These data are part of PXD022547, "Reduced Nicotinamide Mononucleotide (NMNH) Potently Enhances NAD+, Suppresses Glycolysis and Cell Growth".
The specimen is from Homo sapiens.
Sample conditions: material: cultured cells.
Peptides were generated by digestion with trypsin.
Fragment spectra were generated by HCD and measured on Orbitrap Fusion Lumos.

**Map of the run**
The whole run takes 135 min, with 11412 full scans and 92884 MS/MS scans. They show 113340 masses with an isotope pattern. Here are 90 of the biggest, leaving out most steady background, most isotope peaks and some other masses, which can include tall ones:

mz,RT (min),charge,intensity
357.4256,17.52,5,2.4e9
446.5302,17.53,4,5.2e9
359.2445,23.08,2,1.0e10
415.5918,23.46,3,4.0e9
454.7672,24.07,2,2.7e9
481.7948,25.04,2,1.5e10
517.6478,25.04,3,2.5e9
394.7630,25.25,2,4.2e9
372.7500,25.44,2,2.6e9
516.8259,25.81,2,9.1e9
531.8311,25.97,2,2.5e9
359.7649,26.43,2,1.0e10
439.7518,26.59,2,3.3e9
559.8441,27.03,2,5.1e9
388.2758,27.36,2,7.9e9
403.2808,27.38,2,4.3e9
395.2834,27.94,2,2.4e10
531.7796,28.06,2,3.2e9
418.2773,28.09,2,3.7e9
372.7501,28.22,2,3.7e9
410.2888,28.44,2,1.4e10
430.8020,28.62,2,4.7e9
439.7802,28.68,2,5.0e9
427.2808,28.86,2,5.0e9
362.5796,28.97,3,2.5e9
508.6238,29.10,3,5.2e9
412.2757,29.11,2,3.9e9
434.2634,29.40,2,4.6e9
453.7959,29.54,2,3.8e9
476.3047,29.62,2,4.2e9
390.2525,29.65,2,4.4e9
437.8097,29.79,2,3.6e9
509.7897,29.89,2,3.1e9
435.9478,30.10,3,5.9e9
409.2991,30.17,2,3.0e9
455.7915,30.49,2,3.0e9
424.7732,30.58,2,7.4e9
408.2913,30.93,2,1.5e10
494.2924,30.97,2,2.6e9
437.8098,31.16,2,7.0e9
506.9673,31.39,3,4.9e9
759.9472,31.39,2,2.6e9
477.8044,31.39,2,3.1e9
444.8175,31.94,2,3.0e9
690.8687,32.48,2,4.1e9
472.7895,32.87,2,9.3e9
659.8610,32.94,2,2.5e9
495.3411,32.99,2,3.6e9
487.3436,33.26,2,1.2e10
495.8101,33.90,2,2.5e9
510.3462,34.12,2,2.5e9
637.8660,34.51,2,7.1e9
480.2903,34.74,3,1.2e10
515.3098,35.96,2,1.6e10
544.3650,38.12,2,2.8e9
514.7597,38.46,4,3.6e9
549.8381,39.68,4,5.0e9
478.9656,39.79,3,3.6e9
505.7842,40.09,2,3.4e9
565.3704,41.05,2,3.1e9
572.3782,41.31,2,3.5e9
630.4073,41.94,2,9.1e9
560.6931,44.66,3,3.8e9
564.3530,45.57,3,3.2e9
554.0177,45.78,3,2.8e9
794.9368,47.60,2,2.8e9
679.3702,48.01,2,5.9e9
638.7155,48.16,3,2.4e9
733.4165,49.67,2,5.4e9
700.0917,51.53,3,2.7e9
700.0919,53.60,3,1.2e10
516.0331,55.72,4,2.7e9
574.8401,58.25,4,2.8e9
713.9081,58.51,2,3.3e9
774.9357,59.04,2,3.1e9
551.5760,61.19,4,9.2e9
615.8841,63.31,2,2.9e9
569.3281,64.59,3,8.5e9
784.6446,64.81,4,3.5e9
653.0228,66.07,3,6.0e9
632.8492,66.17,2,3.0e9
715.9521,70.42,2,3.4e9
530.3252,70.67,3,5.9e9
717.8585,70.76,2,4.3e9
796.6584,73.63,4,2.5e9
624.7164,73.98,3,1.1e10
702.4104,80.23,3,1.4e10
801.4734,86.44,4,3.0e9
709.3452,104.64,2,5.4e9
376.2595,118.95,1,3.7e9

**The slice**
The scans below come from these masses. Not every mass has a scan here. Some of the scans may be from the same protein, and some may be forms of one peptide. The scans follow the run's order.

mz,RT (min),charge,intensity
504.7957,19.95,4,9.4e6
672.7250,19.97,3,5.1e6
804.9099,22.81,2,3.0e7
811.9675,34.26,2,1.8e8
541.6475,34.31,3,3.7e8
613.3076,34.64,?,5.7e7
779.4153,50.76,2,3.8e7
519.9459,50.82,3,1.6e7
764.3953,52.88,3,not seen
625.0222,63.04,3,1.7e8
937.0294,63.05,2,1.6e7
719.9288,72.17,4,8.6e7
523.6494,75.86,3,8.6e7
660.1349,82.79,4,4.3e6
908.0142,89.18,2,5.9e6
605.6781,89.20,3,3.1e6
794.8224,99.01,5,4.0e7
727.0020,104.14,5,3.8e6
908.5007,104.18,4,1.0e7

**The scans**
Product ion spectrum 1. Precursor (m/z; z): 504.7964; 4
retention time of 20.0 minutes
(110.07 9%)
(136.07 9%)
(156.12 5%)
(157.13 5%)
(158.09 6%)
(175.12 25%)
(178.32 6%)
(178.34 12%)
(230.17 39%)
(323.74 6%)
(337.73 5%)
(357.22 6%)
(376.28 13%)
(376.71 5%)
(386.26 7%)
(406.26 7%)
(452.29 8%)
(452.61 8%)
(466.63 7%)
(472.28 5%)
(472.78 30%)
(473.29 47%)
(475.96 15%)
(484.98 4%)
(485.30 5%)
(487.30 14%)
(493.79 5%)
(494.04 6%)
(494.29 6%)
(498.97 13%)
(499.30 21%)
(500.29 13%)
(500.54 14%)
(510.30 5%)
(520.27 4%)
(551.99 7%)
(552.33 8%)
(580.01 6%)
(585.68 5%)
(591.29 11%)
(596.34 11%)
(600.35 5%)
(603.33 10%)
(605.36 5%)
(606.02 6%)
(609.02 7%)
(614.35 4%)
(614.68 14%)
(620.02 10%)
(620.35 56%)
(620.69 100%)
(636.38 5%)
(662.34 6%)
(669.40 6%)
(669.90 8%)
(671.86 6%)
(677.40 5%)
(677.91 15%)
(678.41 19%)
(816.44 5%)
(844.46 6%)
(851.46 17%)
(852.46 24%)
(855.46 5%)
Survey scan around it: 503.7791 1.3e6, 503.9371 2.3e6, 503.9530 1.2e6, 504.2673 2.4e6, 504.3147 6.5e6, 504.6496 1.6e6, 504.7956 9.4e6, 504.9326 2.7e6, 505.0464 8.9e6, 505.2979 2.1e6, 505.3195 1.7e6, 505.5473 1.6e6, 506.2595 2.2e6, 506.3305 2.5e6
Best hit: [+229.1629]-SK[+229.1629]HGEK[+229.1629]APMTSR, 99%
Fragment assignments: 110.07 H immonium; 158.09 y1-NH3; 175.12 y1; 230.17 cleaved tag; 337.73 b2²⁺; 406.26 b3²⁺; 452.29 b6³⁺; 475.96 b7³⁺; 499.30 b5²⁺; 500.29 prec-H2O⁴⁺; 500.54 prec-NH3⁴⁺; 510.30 y7²⁺; 551.99 b9³⁺; 552.33 b9³⁺ 13C; 585.68 b10³⁺; 591.29 y5; 603.33 y9²⁺; 614.68 b11³⁺; 662.34 y6; 669.40 b6-NH3²⁺; 671.86 y10²⁺

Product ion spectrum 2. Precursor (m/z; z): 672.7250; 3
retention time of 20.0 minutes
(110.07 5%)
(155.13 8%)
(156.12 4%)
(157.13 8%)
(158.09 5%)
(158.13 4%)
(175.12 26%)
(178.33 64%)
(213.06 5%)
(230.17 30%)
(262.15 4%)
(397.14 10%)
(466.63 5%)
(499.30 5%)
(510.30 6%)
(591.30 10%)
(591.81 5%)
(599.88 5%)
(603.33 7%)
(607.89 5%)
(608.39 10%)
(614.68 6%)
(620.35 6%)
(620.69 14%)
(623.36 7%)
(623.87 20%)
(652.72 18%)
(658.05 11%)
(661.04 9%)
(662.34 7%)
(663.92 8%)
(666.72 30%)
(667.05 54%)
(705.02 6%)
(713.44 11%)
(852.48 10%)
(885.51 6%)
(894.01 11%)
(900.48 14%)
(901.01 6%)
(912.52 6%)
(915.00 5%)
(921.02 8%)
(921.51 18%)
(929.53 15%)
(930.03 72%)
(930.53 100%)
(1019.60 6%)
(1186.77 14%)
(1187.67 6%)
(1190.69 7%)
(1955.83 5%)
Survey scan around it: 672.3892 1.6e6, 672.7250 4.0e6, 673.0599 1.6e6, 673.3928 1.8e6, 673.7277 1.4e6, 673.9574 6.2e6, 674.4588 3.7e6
The same neutral mass as scan 1, in a different charge state and at about the same time. Recurring here: scan 1's b5²⁺, y1, y5, y6, y7²⁺ and y9²⁺.
Best hit: [+229.1629]-SK[+229.1629]HGEK[+229.1629]APMTSR, 99%
Fragment assignments: 110.07 H immonium; 158.09 y1-NH3; 175.12 y1; 230.17 cleaved tag; 262.15 y2; 499.30 b5²⁺; 510.30 y7²⁺; 591.30 y5; 603.33 y9²⁺; 662.34 y6; 666.72 prec-H2O³⁺; 667.05 prec-NH3³⁺; 713.44 b7²⁺; 912.52 b11-H2O²⁺; 1019.60 y7

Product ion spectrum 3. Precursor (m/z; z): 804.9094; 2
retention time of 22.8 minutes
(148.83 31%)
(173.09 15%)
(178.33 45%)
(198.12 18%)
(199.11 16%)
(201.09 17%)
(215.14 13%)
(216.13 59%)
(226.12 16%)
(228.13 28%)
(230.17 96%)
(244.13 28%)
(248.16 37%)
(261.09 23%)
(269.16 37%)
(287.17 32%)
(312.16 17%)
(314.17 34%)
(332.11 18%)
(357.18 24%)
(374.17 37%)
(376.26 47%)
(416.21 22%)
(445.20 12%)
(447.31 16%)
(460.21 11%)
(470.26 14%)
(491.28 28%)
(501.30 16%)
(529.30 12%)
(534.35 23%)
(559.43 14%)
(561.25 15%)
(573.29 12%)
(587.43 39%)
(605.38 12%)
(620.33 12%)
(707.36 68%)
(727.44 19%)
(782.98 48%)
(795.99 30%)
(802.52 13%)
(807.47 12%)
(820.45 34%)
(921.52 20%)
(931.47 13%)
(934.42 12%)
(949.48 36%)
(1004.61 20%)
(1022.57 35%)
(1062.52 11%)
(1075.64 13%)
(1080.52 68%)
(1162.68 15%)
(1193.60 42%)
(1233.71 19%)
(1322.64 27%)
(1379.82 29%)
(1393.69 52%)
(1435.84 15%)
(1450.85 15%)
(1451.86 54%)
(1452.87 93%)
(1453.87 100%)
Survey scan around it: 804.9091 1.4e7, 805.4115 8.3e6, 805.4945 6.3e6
Best hit: none found
Some peaks fit a peptide that may have been co-isolated: [+229.1629]-K[+229.1629]TNTTASAK[+229.1629], charge 2, m/z 805.00; its peaks: 447.31 y2; 534.35 y3; 802.52 b3; 807.47 y6; 921.52 y7; 1004.61 b5; 1022.57 y8; 1162.68 b7

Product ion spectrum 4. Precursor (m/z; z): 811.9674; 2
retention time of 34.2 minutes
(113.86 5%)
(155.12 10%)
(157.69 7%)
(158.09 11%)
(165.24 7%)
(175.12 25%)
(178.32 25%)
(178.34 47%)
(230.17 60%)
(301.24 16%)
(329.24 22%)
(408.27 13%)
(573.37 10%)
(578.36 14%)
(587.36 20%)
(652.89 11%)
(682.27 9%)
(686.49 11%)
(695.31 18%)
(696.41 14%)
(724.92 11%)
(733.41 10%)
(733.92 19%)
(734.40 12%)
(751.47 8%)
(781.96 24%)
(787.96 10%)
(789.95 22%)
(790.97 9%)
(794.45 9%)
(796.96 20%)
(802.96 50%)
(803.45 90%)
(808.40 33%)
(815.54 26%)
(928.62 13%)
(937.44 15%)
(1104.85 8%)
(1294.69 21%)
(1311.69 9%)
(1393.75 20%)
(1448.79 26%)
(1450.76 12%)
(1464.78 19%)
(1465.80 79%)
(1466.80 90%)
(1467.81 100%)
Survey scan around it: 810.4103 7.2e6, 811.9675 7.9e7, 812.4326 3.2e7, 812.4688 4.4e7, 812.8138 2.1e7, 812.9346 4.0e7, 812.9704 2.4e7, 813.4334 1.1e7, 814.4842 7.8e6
Best hit: [+229.1629]-VK[+229.1629]EIGSTMSGR, 99%
Fragment assignments: 158.09 y1-NH3; 175.12 y1; 230.17 cleaved tag; 301.24 a1; 329.24 b1; 578.36 b7-H2O²⁺; 587.36 b7²⁺; 652.89 b8²⁺; 686.49 b2; 695.31 y7; 696.41 b9²⁺; 724.92 b10²⁺; 802.96 prec-H2O²⁺; 803.45 prec-NH3²⁺; 808.40 y8; 815.54 b3; 928.62 b4; 937.44 y9; 1294.69 y10

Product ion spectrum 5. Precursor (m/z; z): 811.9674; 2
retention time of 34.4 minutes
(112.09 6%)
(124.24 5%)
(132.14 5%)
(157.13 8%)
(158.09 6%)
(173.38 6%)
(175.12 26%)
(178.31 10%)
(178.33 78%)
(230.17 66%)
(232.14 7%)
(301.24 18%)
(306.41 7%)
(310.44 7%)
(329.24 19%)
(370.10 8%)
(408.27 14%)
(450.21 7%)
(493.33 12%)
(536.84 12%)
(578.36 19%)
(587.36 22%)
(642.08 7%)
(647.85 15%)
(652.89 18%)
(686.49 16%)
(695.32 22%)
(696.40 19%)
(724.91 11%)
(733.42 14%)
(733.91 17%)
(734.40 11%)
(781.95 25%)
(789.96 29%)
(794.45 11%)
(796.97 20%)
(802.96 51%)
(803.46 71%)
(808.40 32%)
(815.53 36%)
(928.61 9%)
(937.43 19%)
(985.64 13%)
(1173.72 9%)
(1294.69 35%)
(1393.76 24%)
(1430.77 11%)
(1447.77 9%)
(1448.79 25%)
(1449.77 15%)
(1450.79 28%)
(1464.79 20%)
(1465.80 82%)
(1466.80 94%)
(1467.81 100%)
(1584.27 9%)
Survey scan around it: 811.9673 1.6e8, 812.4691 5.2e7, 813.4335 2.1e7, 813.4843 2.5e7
The same precursor as scan 4 and at about the same time. Shared peaks include that scan's b7²⁺, b8²⁺, b9²⁺, y1, y7, y8, y9 and y10.
Best hit: [+229.1629]-VK[+229.1629]EIGSTMSGR, 99%
Fragment assignments: 112.09 R-NH3 immonium; 158.09 y1-NH3; 175.12 y1; 230.17 cleaved tag; 232.14 y2; 301.24 a1; 329.24 b1; 450.21 y4; 493.33 b5²⁺; 536.84 b6²⁺; 578.36 b7-H2O²⁺; 587.36 b7²⁺; 647.85 y10²⁺; 652.89 b8²⁺; 686.49 b2; 695.32 y7; 696.40 b9²⁺; 724.91 b10²⁺; 802.96 prec-H2O²⁺; 803.46 prec-NH3²⁺; 808.40 y8; 815.53 b3; 928.61 b4; 937.43 y9; 985.64 b5; 1173.72 b7; 1294.69 y10

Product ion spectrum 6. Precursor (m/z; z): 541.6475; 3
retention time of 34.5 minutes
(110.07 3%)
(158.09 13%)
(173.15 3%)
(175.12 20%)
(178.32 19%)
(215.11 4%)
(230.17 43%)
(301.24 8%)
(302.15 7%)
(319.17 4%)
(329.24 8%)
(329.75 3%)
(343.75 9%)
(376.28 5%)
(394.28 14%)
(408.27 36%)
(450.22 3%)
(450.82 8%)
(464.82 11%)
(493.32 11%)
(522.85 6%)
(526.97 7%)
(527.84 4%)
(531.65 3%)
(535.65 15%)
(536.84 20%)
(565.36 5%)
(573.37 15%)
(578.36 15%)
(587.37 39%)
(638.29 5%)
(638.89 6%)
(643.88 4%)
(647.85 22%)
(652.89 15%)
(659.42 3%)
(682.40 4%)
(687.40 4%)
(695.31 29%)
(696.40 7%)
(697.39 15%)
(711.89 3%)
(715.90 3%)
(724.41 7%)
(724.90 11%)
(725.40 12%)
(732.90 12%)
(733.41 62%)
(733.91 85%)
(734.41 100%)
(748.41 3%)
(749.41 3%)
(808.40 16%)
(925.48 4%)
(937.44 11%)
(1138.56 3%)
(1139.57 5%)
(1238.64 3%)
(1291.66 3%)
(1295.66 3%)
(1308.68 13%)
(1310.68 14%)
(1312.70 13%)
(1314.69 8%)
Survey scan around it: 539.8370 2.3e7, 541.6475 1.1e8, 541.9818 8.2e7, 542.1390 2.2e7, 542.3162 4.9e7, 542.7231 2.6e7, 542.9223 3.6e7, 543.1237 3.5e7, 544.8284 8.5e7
Same neutral mass as scan 4, in a different charge state and at about the same time. The peaks in common include that scan's b1, b7²⁺, b8²⁺, b9²⁺, y1, y7, y8 and y9.
Best hit: [+229.1629]-VK[+229.1629]EIGSTMSGR, 99%
Fragment assignments: 158.09 y1-NH3; 175.12 y1; 215.11 y2-NH3; 230.17 cleaved tag; 301.24 a1; 302.15 y3-NH3; 319.17 y3; 329.24 b1; 343.75 b2²⁺; 408.27 b3²⁺; 450.22 y4; 464.82 b4²⁺; 493.32 b5²⁺; 527.84 b6-H2O²⁺; 535.65 prec-H2O³⁺; 536.84 b6²⁺; 578.36 b7-H2O²⁺; 587.37 b7²⁺; 638.29 y6; 643.88 b8-H2O²⁺; 647.85 y10²⁺; 652.89 b8²⁺; 687.40 b9-H2O²⁺; 695.31 y7; 696.40 b9²⁺; 808.40 y8; 937.44 y9

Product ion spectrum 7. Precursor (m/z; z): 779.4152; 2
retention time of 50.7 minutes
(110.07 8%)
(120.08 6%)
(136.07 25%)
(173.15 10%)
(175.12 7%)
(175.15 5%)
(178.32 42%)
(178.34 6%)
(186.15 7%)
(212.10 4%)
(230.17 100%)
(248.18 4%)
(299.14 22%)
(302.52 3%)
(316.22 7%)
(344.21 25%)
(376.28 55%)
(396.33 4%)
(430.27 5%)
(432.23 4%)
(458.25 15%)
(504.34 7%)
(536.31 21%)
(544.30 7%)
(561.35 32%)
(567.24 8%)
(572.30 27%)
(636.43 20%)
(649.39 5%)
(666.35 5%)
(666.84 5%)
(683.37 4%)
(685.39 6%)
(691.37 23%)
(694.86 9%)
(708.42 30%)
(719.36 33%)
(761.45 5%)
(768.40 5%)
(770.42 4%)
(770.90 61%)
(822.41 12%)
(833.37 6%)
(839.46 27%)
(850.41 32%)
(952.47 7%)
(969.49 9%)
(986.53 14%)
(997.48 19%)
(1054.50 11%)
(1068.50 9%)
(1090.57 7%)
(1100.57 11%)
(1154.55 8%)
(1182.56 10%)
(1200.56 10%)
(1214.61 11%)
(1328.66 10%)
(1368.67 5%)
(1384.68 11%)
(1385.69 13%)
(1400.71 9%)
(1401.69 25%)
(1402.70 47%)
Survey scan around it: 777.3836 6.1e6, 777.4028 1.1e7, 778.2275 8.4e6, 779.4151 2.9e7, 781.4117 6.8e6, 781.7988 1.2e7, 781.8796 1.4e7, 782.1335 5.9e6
Best hit: [+229.1629]-NNNFMFGQK[+229.1629], 99%
Fragment assignments: 120.08 F immonium; 230.17 cleaved tag; 316.22 a1; 344.21 b1; 376.28 y1; 458.25 b2; 504.34 y2; 544.30 a3; 561.35 y3; 572.30 b3; 691.37 a4; 708.42 y4; 719.36 b4; 770.90 prec-NH3²⁺; 822.41 a5; 833.37 b5-NH3; 839.46 y5; 850.41 b5; 969.49 a6; 986.53 y6; 997.48 b6; 1054.50 b7; 1100.57 y7; 1182.56 b8; 1214.61 y8

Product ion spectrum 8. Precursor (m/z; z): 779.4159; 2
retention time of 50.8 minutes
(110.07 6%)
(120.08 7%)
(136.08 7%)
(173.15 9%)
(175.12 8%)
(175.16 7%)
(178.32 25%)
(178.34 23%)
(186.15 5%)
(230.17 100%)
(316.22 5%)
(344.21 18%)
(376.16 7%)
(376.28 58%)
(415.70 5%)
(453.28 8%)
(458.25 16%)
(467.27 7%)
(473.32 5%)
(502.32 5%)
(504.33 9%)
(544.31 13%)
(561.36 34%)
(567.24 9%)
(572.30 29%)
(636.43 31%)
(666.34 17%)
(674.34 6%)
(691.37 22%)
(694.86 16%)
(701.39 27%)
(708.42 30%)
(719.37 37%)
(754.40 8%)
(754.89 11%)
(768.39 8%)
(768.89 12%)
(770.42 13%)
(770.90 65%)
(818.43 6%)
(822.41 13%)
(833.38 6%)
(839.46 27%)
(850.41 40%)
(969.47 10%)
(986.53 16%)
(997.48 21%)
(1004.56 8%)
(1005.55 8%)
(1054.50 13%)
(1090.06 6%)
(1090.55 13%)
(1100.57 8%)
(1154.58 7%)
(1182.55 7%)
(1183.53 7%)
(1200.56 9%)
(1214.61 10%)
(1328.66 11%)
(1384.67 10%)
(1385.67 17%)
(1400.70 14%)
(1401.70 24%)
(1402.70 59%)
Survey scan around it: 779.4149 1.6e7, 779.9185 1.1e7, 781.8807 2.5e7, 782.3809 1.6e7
The same precursor as scan 7 and at about the same time. Recurring here: that scan's y1, y2, y3, y4, y5, y6, y7 and y8.
Best hit: [+229.1629]-NNNFMFGQK[+229.1629], 99%
Fragment assignments: 120.08 F immonium; 230.17 cleaved tag; 316.22 a1; 344.21 b1; 376.16 internal-NNF; 376.28 y1; 458.25 b2; 504.33 y2; 544.31 a3; 561.36 y3; 572.30 b3; 691.37 a4; 708.42 y4; 719.37 b4; 770.90 prec-NH3²⁺; 822.41 a5; 833.38 b5-NH3; 839.46 y5; 850.41 b5; 969.47 a6; 986.53 y6; 997.48 b6; 1054.50 b7; 1100.57 y7; 1182.55 b8; 1214.61 y8

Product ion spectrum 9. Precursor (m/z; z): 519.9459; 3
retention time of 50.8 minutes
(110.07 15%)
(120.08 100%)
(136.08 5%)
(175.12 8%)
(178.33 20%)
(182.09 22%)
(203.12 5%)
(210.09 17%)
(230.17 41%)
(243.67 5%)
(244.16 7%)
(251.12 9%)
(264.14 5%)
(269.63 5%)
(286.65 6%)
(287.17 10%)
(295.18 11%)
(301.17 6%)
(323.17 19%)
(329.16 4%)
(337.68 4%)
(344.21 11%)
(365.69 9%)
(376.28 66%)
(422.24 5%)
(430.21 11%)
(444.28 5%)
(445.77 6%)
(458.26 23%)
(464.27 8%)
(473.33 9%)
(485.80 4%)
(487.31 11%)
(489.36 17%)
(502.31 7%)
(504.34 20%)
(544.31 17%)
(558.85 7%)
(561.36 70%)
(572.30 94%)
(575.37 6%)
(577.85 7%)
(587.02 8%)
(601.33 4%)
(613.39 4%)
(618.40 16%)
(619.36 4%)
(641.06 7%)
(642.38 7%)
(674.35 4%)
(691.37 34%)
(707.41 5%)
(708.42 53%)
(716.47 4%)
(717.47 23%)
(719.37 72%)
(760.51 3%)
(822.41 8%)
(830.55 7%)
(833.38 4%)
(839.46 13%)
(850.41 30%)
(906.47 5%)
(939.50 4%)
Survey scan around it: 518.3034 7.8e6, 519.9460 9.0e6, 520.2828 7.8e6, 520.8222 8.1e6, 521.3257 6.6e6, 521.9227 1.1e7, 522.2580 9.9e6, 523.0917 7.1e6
The same neutral mass as scan 7, at another charge and at about the same time. The peaks in common include that scan's b3, b4, b5, y1, y2, y3, y4 and y5.
Best hit: [+229.1629]-NNNFMFGQK[+229.1629], 99%
Fragment assignments: 120.08 F immonium; 230.17 cleaved tag; 244.16 y2-NH3²⁺; 344.21 b1; 376.28 y1; 458.26 b2; 487.31 y2-NH3; 504.34 y2; 561.36 y3; 572.30 b3; 691.37 a4; 708.42 y4; 719.37 b4; 822.41 a5; 833.38 b5-NH3; 839.46 y5; 850.41 b5

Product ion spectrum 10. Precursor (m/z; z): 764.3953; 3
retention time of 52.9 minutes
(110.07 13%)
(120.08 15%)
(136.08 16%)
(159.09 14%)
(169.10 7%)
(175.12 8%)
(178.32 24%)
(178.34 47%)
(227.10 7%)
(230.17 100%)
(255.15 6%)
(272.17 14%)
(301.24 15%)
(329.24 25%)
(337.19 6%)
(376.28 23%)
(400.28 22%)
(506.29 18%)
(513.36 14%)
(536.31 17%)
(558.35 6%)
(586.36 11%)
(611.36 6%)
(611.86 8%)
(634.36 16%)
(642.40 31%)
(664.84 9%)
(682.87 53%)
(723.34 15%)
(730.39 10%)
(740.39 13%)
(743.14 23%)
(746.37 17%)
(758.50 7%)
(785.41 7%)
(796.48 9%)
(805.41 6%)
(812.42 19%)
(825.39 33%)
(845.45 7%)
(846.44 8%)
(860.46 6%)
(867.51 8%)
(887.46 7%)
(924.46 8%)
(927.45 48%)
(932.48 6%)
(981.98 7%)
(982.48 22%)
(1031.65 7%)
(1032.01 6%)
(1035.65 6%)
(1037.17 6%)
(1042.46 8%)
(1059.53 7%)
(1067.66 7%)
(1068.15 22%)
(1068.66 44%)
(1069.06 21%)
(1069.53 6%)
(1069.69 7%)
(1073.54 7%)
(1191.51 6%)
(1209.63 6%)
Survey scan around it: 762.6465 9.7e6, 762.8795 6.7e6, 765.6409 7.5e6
Best hit: [+229.1629]-VAIEPGAPREN[+0.9840]DEFC[+57.0215]K[+229.1629], 99%
Fragment assignments: 120.08 F immonium; 230.17 cleaved tag; 301.24 a1; 329.24 b1; 376.28 y1; 400.28 b2; 513.36 b3; 536.31 y2; 642.40 b4; 682.87 b11²⁺; 740.39 b12²⁺; 796.48 b6; 812.42 y4; 825.39 y12²⁺; 867.51 b7; 927.45 y5; 981.98 y15²⁺

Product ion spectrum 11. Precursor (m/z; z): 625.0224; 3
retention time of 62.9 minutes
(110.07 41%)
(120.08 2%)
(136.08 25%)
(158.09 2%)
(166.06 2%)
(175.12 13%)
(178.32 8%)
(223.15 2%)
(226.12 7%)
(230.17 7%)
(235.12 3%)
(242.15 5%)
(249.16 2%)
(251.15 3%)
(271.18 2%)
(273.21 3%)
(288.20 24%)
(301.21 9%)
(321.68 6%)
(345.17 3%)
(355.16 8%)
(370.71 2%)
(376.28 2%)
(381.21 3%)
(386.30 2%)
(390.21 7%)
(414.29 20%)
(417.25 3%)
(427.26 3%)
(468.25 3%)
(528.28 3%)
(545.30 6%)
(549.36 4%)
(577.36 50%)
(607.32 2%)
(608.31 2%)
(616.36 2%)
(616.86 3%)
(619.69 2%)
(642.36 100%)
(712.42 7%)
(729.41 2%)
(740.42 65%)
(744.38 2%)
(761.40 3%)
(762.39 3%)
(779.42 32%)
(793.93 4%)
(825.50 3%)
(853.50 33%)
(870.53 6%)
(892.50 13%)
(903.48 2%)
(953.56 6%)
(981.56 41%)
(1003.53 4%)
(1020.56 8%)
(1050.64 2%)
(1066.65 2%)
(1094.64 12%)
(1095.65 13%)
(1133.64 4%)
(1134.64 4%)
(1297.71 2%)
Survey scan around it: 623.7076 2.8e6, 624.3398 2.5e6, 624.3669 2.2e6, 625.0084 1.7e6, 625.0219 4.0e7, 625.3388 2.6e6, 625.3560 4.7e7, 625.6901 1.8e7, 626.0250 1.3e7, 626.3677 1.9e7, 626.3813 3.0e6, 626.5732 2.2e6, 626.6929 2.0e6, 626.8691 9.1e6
Best hit: [+229.1629]-ALYYLQIHPQELR, 99%
Fragment assignments: 110.07 H immonium; 136.08 Y immonium; 158.09 y1-NH3; 175.12 y1; 223.15 internal-IH-CO; 226.12 internal-PQ; 230.17 cleaved tag; 235.12 internal-HP; 242.15 internal-LQ; 251.15 internal-IH; 271.18 y2-NH3; 273.21 a1; 288.20 y2; 301.21 b1; 321.68 y5²⁺; 355.16 internal-PQE; 381.21 y6-H2O²⁺; 386.30 a2; 390.21 y6²⁺; 414.29 b2; 417.25 y3; 468.25 internal-PQEL; 528.28 y4-NH3; 545.30 y4; 549.36 a3; 577.36 b3; 616.36 b8²⁺; 642.36 y5; 712.42 a4; 740.42 b4; 761.40 y6-H2O; 762.39 y6-NH3; 779.42 y6; 825.50 a5; 853.50 b5; 892.50 y7; 953.56 a6; 981.56 b6; 1003.53 y8-NH3; 1020.56 y8; 1066.65 a7; 1094.64 b7; 1095.65 b7 13C; 1133.64 y9; 1134.64 y9 13C

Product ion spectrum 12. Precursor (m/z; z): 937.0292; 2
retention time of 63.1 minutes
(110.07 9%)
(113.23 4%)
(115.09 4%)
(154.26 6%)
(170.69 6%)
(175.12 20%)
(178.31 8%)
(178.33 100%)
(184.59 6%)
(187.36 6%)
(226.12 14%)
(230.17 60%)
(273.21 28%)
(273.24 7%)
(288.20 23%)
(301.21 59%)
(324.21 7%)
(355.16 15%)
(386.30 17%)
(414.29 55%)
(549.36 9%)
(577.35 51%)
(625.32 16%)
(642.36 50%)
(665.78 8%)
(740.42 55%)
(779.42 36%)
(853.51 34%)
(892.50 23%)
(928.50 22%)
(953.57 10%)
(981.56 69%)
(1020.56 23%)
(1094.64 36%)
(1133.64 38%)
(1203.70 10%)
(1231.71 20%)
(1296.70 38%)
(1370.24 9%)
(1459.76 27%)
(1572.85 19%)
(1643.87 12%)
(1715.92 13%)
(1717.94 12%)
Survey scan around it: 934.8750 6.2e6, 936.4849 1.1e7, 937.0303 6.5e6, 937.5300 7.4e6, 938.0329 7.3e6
Same neutral mass as scan 11, at another charge and at about the same time. Shared peaks include that scan's b7, y1, y2, y5, y6, y7, y8 and y9.
Best hit: [+229.1629]-ALYYLQIHPQELR, 99%
Fragment assignments: 110.07 H immonium; 175.12 y1; 226.12 internal-PQ; 230.17 cleaved tag; 273.21 a1; 288.20 y2; 301.21 b1; 386.30 a2; 414.29 b2; 549.36 a3; 577.35 b3; 625.32 y5-NH3; 642.36 y5; 740.42 b4; 779.42 y6; 853.51 b5; 892.50 y7; 928.50 prec-NH3²⁺; 953.57 a6; 981.56 b6; 1020.56 y8; 1094.64 b7; 1133.64 y9; 1203.70 a8; 1231.71 b8; 1296.70 y10; 1459.76 y11; 1572.85 y12

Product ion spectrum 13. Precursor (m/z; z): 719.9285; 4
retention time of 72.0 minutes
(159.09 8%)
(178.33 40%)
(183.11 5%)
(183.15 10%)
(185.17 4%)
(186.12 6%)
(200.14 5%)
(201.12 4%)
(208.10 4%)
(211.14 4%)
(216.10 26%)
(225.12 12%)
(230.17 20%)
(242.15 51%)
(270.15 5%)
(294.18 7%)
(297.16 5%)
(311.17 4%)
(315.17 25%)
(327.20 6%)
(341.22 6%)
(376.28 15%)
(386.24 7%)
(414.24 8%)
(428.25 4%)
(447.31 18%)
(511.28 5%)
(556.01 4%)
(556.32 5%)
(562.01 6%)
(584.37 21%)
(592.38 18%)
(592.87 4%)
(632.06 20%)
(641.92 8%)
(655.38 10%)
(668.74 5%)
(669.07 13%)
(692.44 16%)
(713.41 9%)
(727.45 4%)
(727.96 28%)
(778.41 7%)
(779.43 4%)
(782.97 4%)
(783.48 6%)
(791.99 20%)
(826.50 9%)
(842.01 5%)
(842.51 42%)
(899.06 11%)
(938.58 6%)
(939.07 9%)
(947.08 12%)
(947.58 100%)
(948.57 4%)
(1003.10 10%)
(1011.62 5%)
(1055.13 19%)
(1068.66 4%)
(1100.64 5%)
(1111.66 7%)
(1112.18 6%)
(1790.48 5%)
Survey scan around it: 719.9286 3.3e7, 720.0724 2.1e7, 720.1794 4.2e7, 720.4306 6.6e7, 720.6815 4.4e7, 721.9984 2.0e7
Best hit: LQVTNVLSQPLTQATVK[+229.1629]LEHAK[+229.1629], 99%
Fragment assignments: 183.11 internal-VT-H2O; 183.15 internal-PL-CO; 201.12 internal-VT; 211.14 internal-PL; 216.10 internal-TN; 225.12 b2-NH3; 230.17 cleaved tag; 242.15 b2; 297.16 internal-VTN-H2O; 315.17 internal-VTN; 327.20 internal-NVL; 341.22 b3; 376.28 y1; 414.24 internal-VTNV; 428.25 internal-TNVL; 447.31 y2; 556.32 b5; 562.01 y11³⁺; 584.37 y3; 592.38 y6²⁺; 632.06 y13³⁺; 641.92 y7²⁺; 655.38 b6; 692.44 y8²⁺; 713.41 y4; 727.96 y9²⁺; 783.48 y10-NH3²⁺; 791.99 y10²⁺; 826.50 y5; 842.51 y11²⁺; 899.06 y12²⁺; 938.58 y13-H2O²⁺; 939.07 y13-NH3²⁺; 947.58 y13²⁺; 1003.10 y14-NH3²⁺; 1011.62 y14²⁺; 1055.13 y15²⁺; 1111.66 y16²⁺

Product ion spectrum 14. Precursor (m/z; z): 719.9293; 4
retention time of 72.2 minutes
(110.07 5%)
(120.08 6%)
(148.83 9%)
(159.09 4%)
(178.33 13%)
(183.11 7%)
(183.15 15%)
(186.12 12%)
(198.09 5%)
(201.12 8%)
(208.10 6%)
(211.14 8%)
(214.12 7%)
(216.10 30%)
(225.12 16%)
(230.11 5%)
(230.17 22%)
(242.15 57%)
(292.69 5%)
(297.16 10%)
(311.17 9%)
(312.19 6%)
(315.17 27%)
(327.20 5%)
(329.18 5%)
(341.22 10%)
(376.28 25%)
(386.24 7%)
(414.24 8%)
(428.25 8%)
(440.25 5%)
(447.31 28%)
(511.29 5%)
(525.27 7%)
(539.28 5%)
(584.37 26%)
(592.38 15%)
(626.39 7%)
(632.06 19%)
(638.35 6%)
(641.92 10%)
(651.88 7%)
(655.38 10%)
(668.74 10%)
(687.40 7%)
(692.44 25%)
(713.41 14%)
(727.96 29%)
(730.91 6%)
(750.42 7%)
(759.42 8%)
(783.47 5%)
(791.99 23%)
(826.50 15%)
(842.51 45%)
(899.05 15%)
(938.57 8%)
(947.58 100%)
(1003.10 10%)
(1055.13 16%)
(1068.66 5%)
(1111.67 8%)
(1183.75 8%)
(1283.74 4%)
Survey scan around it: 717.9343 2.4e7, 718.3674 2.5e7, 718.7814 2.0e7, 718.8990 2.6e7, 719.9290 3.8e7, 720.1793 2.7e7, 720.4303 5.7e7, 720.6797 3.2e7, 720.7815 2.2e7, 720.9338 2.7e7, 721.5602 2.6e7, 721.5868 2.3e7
Same precursor as scan 13 and at about the same time. Shared peaks include that scan's y9²⁺, y10²⁺, y11²⁺, y12²⁺, y13²⁺, y13³⁺, y15²⁺ and y16²⁺.
Best hit: LQVTNVLSQPLTQATVK[+229.1629]LEHAK[+229.1629], 99%
Fragment assignments: 110.07 H immonium; 183.11 internal-VT-H2O; 183.15 internal-PL-CO; 186.12 internal-NV-CO; 198.09 internal-TN-H2O; 201.12 internal-VT; 211.14 internal-PL; 214.12 internal-NV; 216.10 internal-TN; 225.12 b2-NH3; 230.11 internal-TQ; 230.17 cleaved tag; 242.15 b2; 292.69 y3²⁺; 297.16 internal-VTN-H2O; 311.17 internal-QVT-H2O; 312.19 internal-PLT; 315.17 internal-VTN; 327.20 internal-NVL; 329.18 internal-QVT; 341.22 b3; 376.28 y1; 414.24 internal-VTNV; 428.25 internal-TNVL; 440.25 internal-QPLT; 447.31 y2; 511.29 internal-PLTQA; 539.28 b5-NH3; 584.37 y3; 592.38 y6²⁺; 632.06 y13³⁺; 638.35 b6-NH3; 641.92 y7²⁺; 655.38 b6; 692.44 y8²⁺; 713.41 y4; 727.96 y9²⁺; 783.47 y10-NH3²⁺; 791.99 y10²⁺; 826.50 y5; 842.51 y11²⁺; 899.05 y12²⁺; 938.57 y13-H2O²⁺; 947.58 y13²⁺; 1003.10 y14-NH3²⁺; 1055.13 y15²⁺; 1111.67 y16²⁺; 1183.75 y6

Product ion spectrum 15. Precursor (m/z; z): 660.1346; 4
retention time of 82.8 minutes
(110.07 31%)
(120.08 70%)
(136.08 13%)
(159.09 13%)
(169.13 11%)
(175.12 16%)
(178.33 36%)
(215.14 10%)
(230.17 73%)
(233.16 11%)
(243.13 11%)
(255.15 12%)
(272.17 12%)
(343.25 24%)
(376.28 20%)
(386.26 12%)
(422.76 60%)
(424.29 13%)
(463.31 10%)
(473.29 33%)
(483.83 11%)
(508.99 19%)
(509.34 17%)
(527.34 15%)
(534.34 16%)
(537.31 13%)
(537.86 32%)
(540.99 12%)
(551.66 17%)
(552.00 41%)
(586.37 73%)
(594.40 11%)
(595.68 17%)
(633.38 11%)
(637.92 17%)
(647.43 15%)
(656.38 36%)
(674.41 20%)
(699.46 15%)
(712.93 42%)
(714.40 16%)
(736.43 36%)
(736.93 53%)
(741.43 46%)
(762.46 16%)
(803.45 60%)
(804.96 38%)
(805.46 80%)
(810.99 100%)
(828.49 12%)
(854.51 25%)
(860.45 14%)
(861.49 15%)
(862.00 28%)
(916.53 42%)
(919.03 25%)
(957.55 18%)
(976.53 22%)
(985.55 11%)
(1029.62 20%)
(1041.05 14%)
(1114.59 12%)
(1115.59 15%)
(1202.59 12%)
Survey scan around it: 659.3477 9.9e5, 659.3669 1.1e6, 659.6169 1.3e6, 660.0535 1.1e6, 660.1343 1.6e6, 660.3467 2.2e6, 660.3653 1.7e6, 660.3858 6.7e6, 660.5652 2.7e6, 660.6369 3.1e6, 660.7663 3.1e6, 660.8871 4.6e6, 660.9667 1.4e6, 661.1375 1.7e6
Best hit: [+229.1629]-LPSFELLHK[+229.1629]EMLGGEIIPR, 99%
Fragment assignments: 110.07 H immonium; 120.08 F immonium; 175.12 y1; 230.17 cleaved tag; 255.15 y2-NH3; 272.17 y2; 343.25 b1; 527.34 b3; 551.66 b10³⁺; 674.41 b4; 736.43 y11²⁺; 736.93 y11²⁺ 13C; 741.43 y7; 803.45 b5; 804.96 y12²⁺; 854.51 y8; 916.53 b6; 985.55 y9; 1029.62 b7; 1114.59 y10; 1115.59 y10 13C

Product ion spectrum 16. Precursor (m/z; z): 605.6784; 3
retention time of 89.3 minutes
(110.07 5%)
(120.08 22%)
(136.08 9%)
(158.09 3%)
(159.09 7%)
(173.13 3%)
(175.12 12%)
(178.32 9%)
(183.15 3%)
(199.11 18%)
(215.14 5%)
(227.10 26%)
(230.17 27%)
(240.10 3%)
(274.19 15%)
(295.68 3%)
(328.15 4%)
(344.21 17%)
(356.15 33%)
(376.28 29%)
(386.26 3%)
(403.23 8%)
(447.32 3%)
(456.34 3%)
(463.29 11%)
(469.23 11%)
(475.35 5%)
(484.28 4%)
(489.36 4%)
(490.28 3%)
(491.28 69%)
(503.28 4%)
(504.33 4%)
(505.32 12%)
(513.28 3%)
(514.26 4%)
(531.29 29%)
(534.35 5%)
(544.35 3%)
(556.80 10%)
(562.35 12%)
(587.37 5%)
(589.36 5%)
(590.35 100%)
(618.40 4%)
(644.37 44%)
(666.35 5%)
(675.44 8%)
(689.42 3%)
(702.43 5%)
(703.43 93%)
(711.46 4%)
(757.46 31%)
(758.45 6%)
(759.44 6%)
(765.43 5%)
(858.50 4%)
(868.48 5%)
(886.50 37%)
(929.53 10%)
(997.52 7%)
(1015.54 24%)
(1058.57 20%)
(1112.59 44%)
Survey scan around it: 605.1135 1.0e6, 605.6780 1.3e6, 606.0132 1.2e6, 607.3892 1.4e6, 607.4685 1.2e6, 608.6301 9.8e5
Best hit: [+229.1629]-NFVLPEEIIQEVR, 99%
Fragment assignments: 120.08 F immonium; 158.09 y1-NH3; 175.12 y1; 199.11 internal-PE-CO; 227.10 internal-PE; 230.17 cleaved tag; 274.19 y2; 344.21 b1; 356.15 internal-PEE; 403.23 y3; 463.29 a2; 469.23 internal-LPEE; 484.28 internal-EIIQ; 491.28 b2; 513.28 y4-H2O; 514.26 y4-NH3; 531.29 y4; 556.80 y9²⁺; 562.35 a3; 590.35 b3; 644.37 y5; 675.44 a4; 703.43 b4; 757.46 y6; 868.48 y7-H2O; 886.50 y7; 929.53 b6; 997.52 y8-H2O; 1015.54 y8; 1058.57 b7; 1112.59 y9

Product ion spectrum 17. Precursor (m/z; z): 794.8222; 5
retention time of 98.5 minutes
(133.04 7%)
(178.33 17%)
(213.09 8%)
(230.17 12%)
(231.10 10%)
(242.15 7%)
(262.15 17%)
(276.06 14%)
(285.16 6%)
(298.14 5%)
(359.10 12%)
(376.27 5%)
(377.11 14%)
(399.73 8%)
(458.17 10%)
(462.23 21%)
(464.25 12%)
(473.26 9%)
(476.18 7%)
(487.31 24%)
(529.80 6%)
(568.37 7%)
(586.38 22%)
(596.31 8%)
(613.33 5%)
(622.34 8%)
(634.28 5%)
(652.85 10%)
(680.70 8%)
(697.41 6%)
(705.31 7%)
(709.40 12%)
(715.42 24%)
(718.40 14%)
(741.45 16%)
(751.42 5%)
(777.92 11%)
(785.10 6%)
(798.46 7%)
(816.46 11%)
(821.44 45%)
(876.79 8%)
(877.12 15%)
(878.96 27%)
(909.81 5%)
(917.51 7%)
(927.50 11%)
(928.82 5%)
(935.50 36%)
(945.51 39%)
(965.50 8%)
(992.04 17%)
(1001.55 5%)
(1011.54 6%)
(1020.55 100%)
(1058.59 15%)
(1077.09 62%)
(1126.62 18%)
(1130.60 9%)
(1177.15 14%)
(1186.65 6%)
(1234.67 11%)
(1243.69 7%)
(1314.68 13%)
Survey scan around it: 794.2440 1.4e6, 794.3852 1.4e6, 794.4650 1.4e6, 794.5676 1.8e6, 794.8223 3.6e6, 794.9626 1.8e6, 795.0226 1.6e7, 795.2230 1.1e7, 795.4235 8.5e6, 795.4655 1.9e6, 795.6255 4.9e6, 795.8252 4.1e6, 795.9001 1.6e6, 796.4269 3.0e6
Best hit: no confident match

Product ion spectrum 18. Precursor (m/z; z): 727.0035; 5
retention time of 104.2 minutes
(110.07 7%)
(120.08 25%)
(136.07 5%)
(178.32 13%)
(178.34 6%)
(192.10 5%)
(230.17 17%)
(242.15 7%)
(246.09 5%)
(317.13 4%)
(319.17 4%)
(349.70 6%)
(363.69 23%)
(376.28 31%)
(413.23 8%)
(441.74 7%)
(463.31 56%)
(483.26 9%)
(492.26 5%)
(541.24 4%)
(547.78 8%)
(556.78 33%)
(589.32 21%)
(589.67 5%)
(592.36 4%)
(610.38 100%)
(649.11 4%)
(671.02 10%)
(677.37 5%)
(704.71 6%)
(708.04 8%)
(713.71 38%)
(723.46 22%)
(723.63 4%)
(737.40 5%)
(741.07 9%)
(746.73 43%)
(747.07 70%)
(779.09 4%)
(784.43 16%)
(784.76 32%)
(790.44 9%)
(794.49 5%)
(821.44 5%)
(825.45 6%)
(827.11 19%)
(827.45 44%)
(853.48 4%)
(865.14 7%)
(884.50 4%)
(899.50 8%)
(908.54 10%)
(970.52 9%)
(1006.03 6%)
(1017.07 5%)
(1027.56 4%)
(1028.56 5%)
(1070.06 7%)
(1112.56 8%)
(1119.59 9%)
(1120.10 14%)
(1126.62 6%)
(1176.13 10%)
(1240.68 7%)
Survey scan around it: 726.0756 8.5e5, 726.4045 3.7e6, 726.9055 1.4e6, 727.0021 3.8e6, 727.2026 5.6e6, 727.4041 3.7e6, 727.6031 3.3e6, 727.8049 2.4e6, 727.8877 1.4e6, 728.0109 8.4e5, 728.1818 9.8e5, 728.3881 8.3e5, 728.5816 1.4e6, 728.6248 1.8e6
Best hit: [+229.1629]-LMDHVGTEPSIK[+229.1629]EDQVIQLMNAIFSK[+229.1629], 99%
Fragment assignments: 110.07 H immonium; 120.08 F immonium; 230.17 cleaved tag; 242.15 internal-IQ; 246.09 internal-MN; 317.13 internal-MNA; 363.69 b4²⁺; 376.28 y1; 413.23 b5²⁺; 441.74 b6²⁺; 463.31 y2; 483.26 b7-H2O²⁺; 492.26 b7²⁺; 547.78 b8-H2O²⁺; 556.78 b8²⁺; 589.32 b3; 589.67 b12³⁺; 592.36 y3-H2O; 610.38 y3; 671.02 b14³⁺; 713.71 b15³⁺; 723.46 y4; 746.73 b16³⁺; 747.07 b16³⁺ 13C; 784.43 b17³⁺; 784.76 b17³⁺ 13C; 794.49 y5; 825.45 b5; 827.11 b18³⁺; 827.45 b18³⁺ 13C; 899.50 internal-PSIK[+229.1629]ED; 908.54 y6; 1006.03 b14²⁺; 1070.06 b15²⁺; 1112.56 b8; 1119.59 b16²⁺; 1120.10 b16²⁺ 13C; 1176.13 b17²⁺

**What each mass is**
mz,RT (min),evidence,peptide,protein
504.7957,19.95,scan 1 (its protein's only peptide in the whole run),[+229.1629]-SK[+229.1629]HGEK[+229.1629]APMTSR,SP100 (rests on one peptide)
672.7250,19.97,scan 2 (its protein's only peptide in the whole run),[+229.1629]-SK[+229.1629]HGEK[+229.1629]APMTSR,SP100 (rests on one peptide)
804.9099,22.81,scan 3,unknown,-
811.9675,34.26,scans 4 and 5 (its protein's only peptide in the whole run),[+229.1629]-VK[+229.1629]EIGSTMSGR,SAP18 (rests on one peptide)
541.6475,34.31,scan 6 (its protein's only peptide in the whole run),[+229.1629]-VK[+229.1629]EIGSTMSGR,SAP18 (rests on one peptide)
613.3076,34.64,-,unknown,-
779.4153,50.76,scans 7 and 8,[+229.1629]-NNNFMFGQK[+229.1629],HNRNPL
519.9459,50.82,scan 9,[+229.1629]-NNNFMFGQK[+229.1629],HNRNPL
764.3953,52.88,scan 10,[+229.1629]-VAIEPGAPREN[+0.9840]DEFC[+57.0215]K[+229.1629],SORD
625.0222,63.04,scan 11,[+229.1629]-ALYYLQIHPQELR,DDB1
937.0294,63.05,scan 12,[+229.1629]-ALYYLQIHPQELR,DDB1
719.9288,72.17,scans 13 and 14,LQVTNVLSQPLTQATVK[+229.1629]LEHAK[+229.1629],RPN2
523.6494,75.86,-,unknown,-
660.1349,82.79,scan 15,[+229.1629]-LPSFELLHK[+229.1629]EMLGGEIIPR,DDB1
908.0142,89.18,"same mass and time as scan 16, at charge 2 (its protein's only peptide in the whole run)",[+229.1629]-NFVLPEEIIQEVR,MRGBP (rests on one peptide)
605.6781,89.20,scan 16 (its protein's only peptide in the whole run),[+229.1629]-NFVLPEEIIQEVR,MRGBP (rests on one peptide)
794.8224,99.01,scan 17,unknown,-
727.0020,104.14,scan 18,[+229.1629]-LMDHVGTEPSIK[+229.1629]EDQVIQLMNAIFSK[+229.1629],RPN2
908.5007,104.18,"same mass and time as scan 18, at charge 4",[+229.1629]-LMDHVGTEPSIK[+229.1629]EDQVIQLMNAIFSK[+229.1629],RPN2

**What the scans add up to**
- Scans 11, 12 and 15: 2 peptides of DNA damage-binding protein 1 (DDB1, Q16531). These scans cover residues 515-527 and 571-589 of its 1140 residues.
- Scans 13, 14 and 18: 2 peptides of Dolichyl-diphosphooligosaccharide--protein glycosyltransferase subunit 2 (RPN2, P04844). These scans cover residues 218-243 and 290-311 of its 631 residues.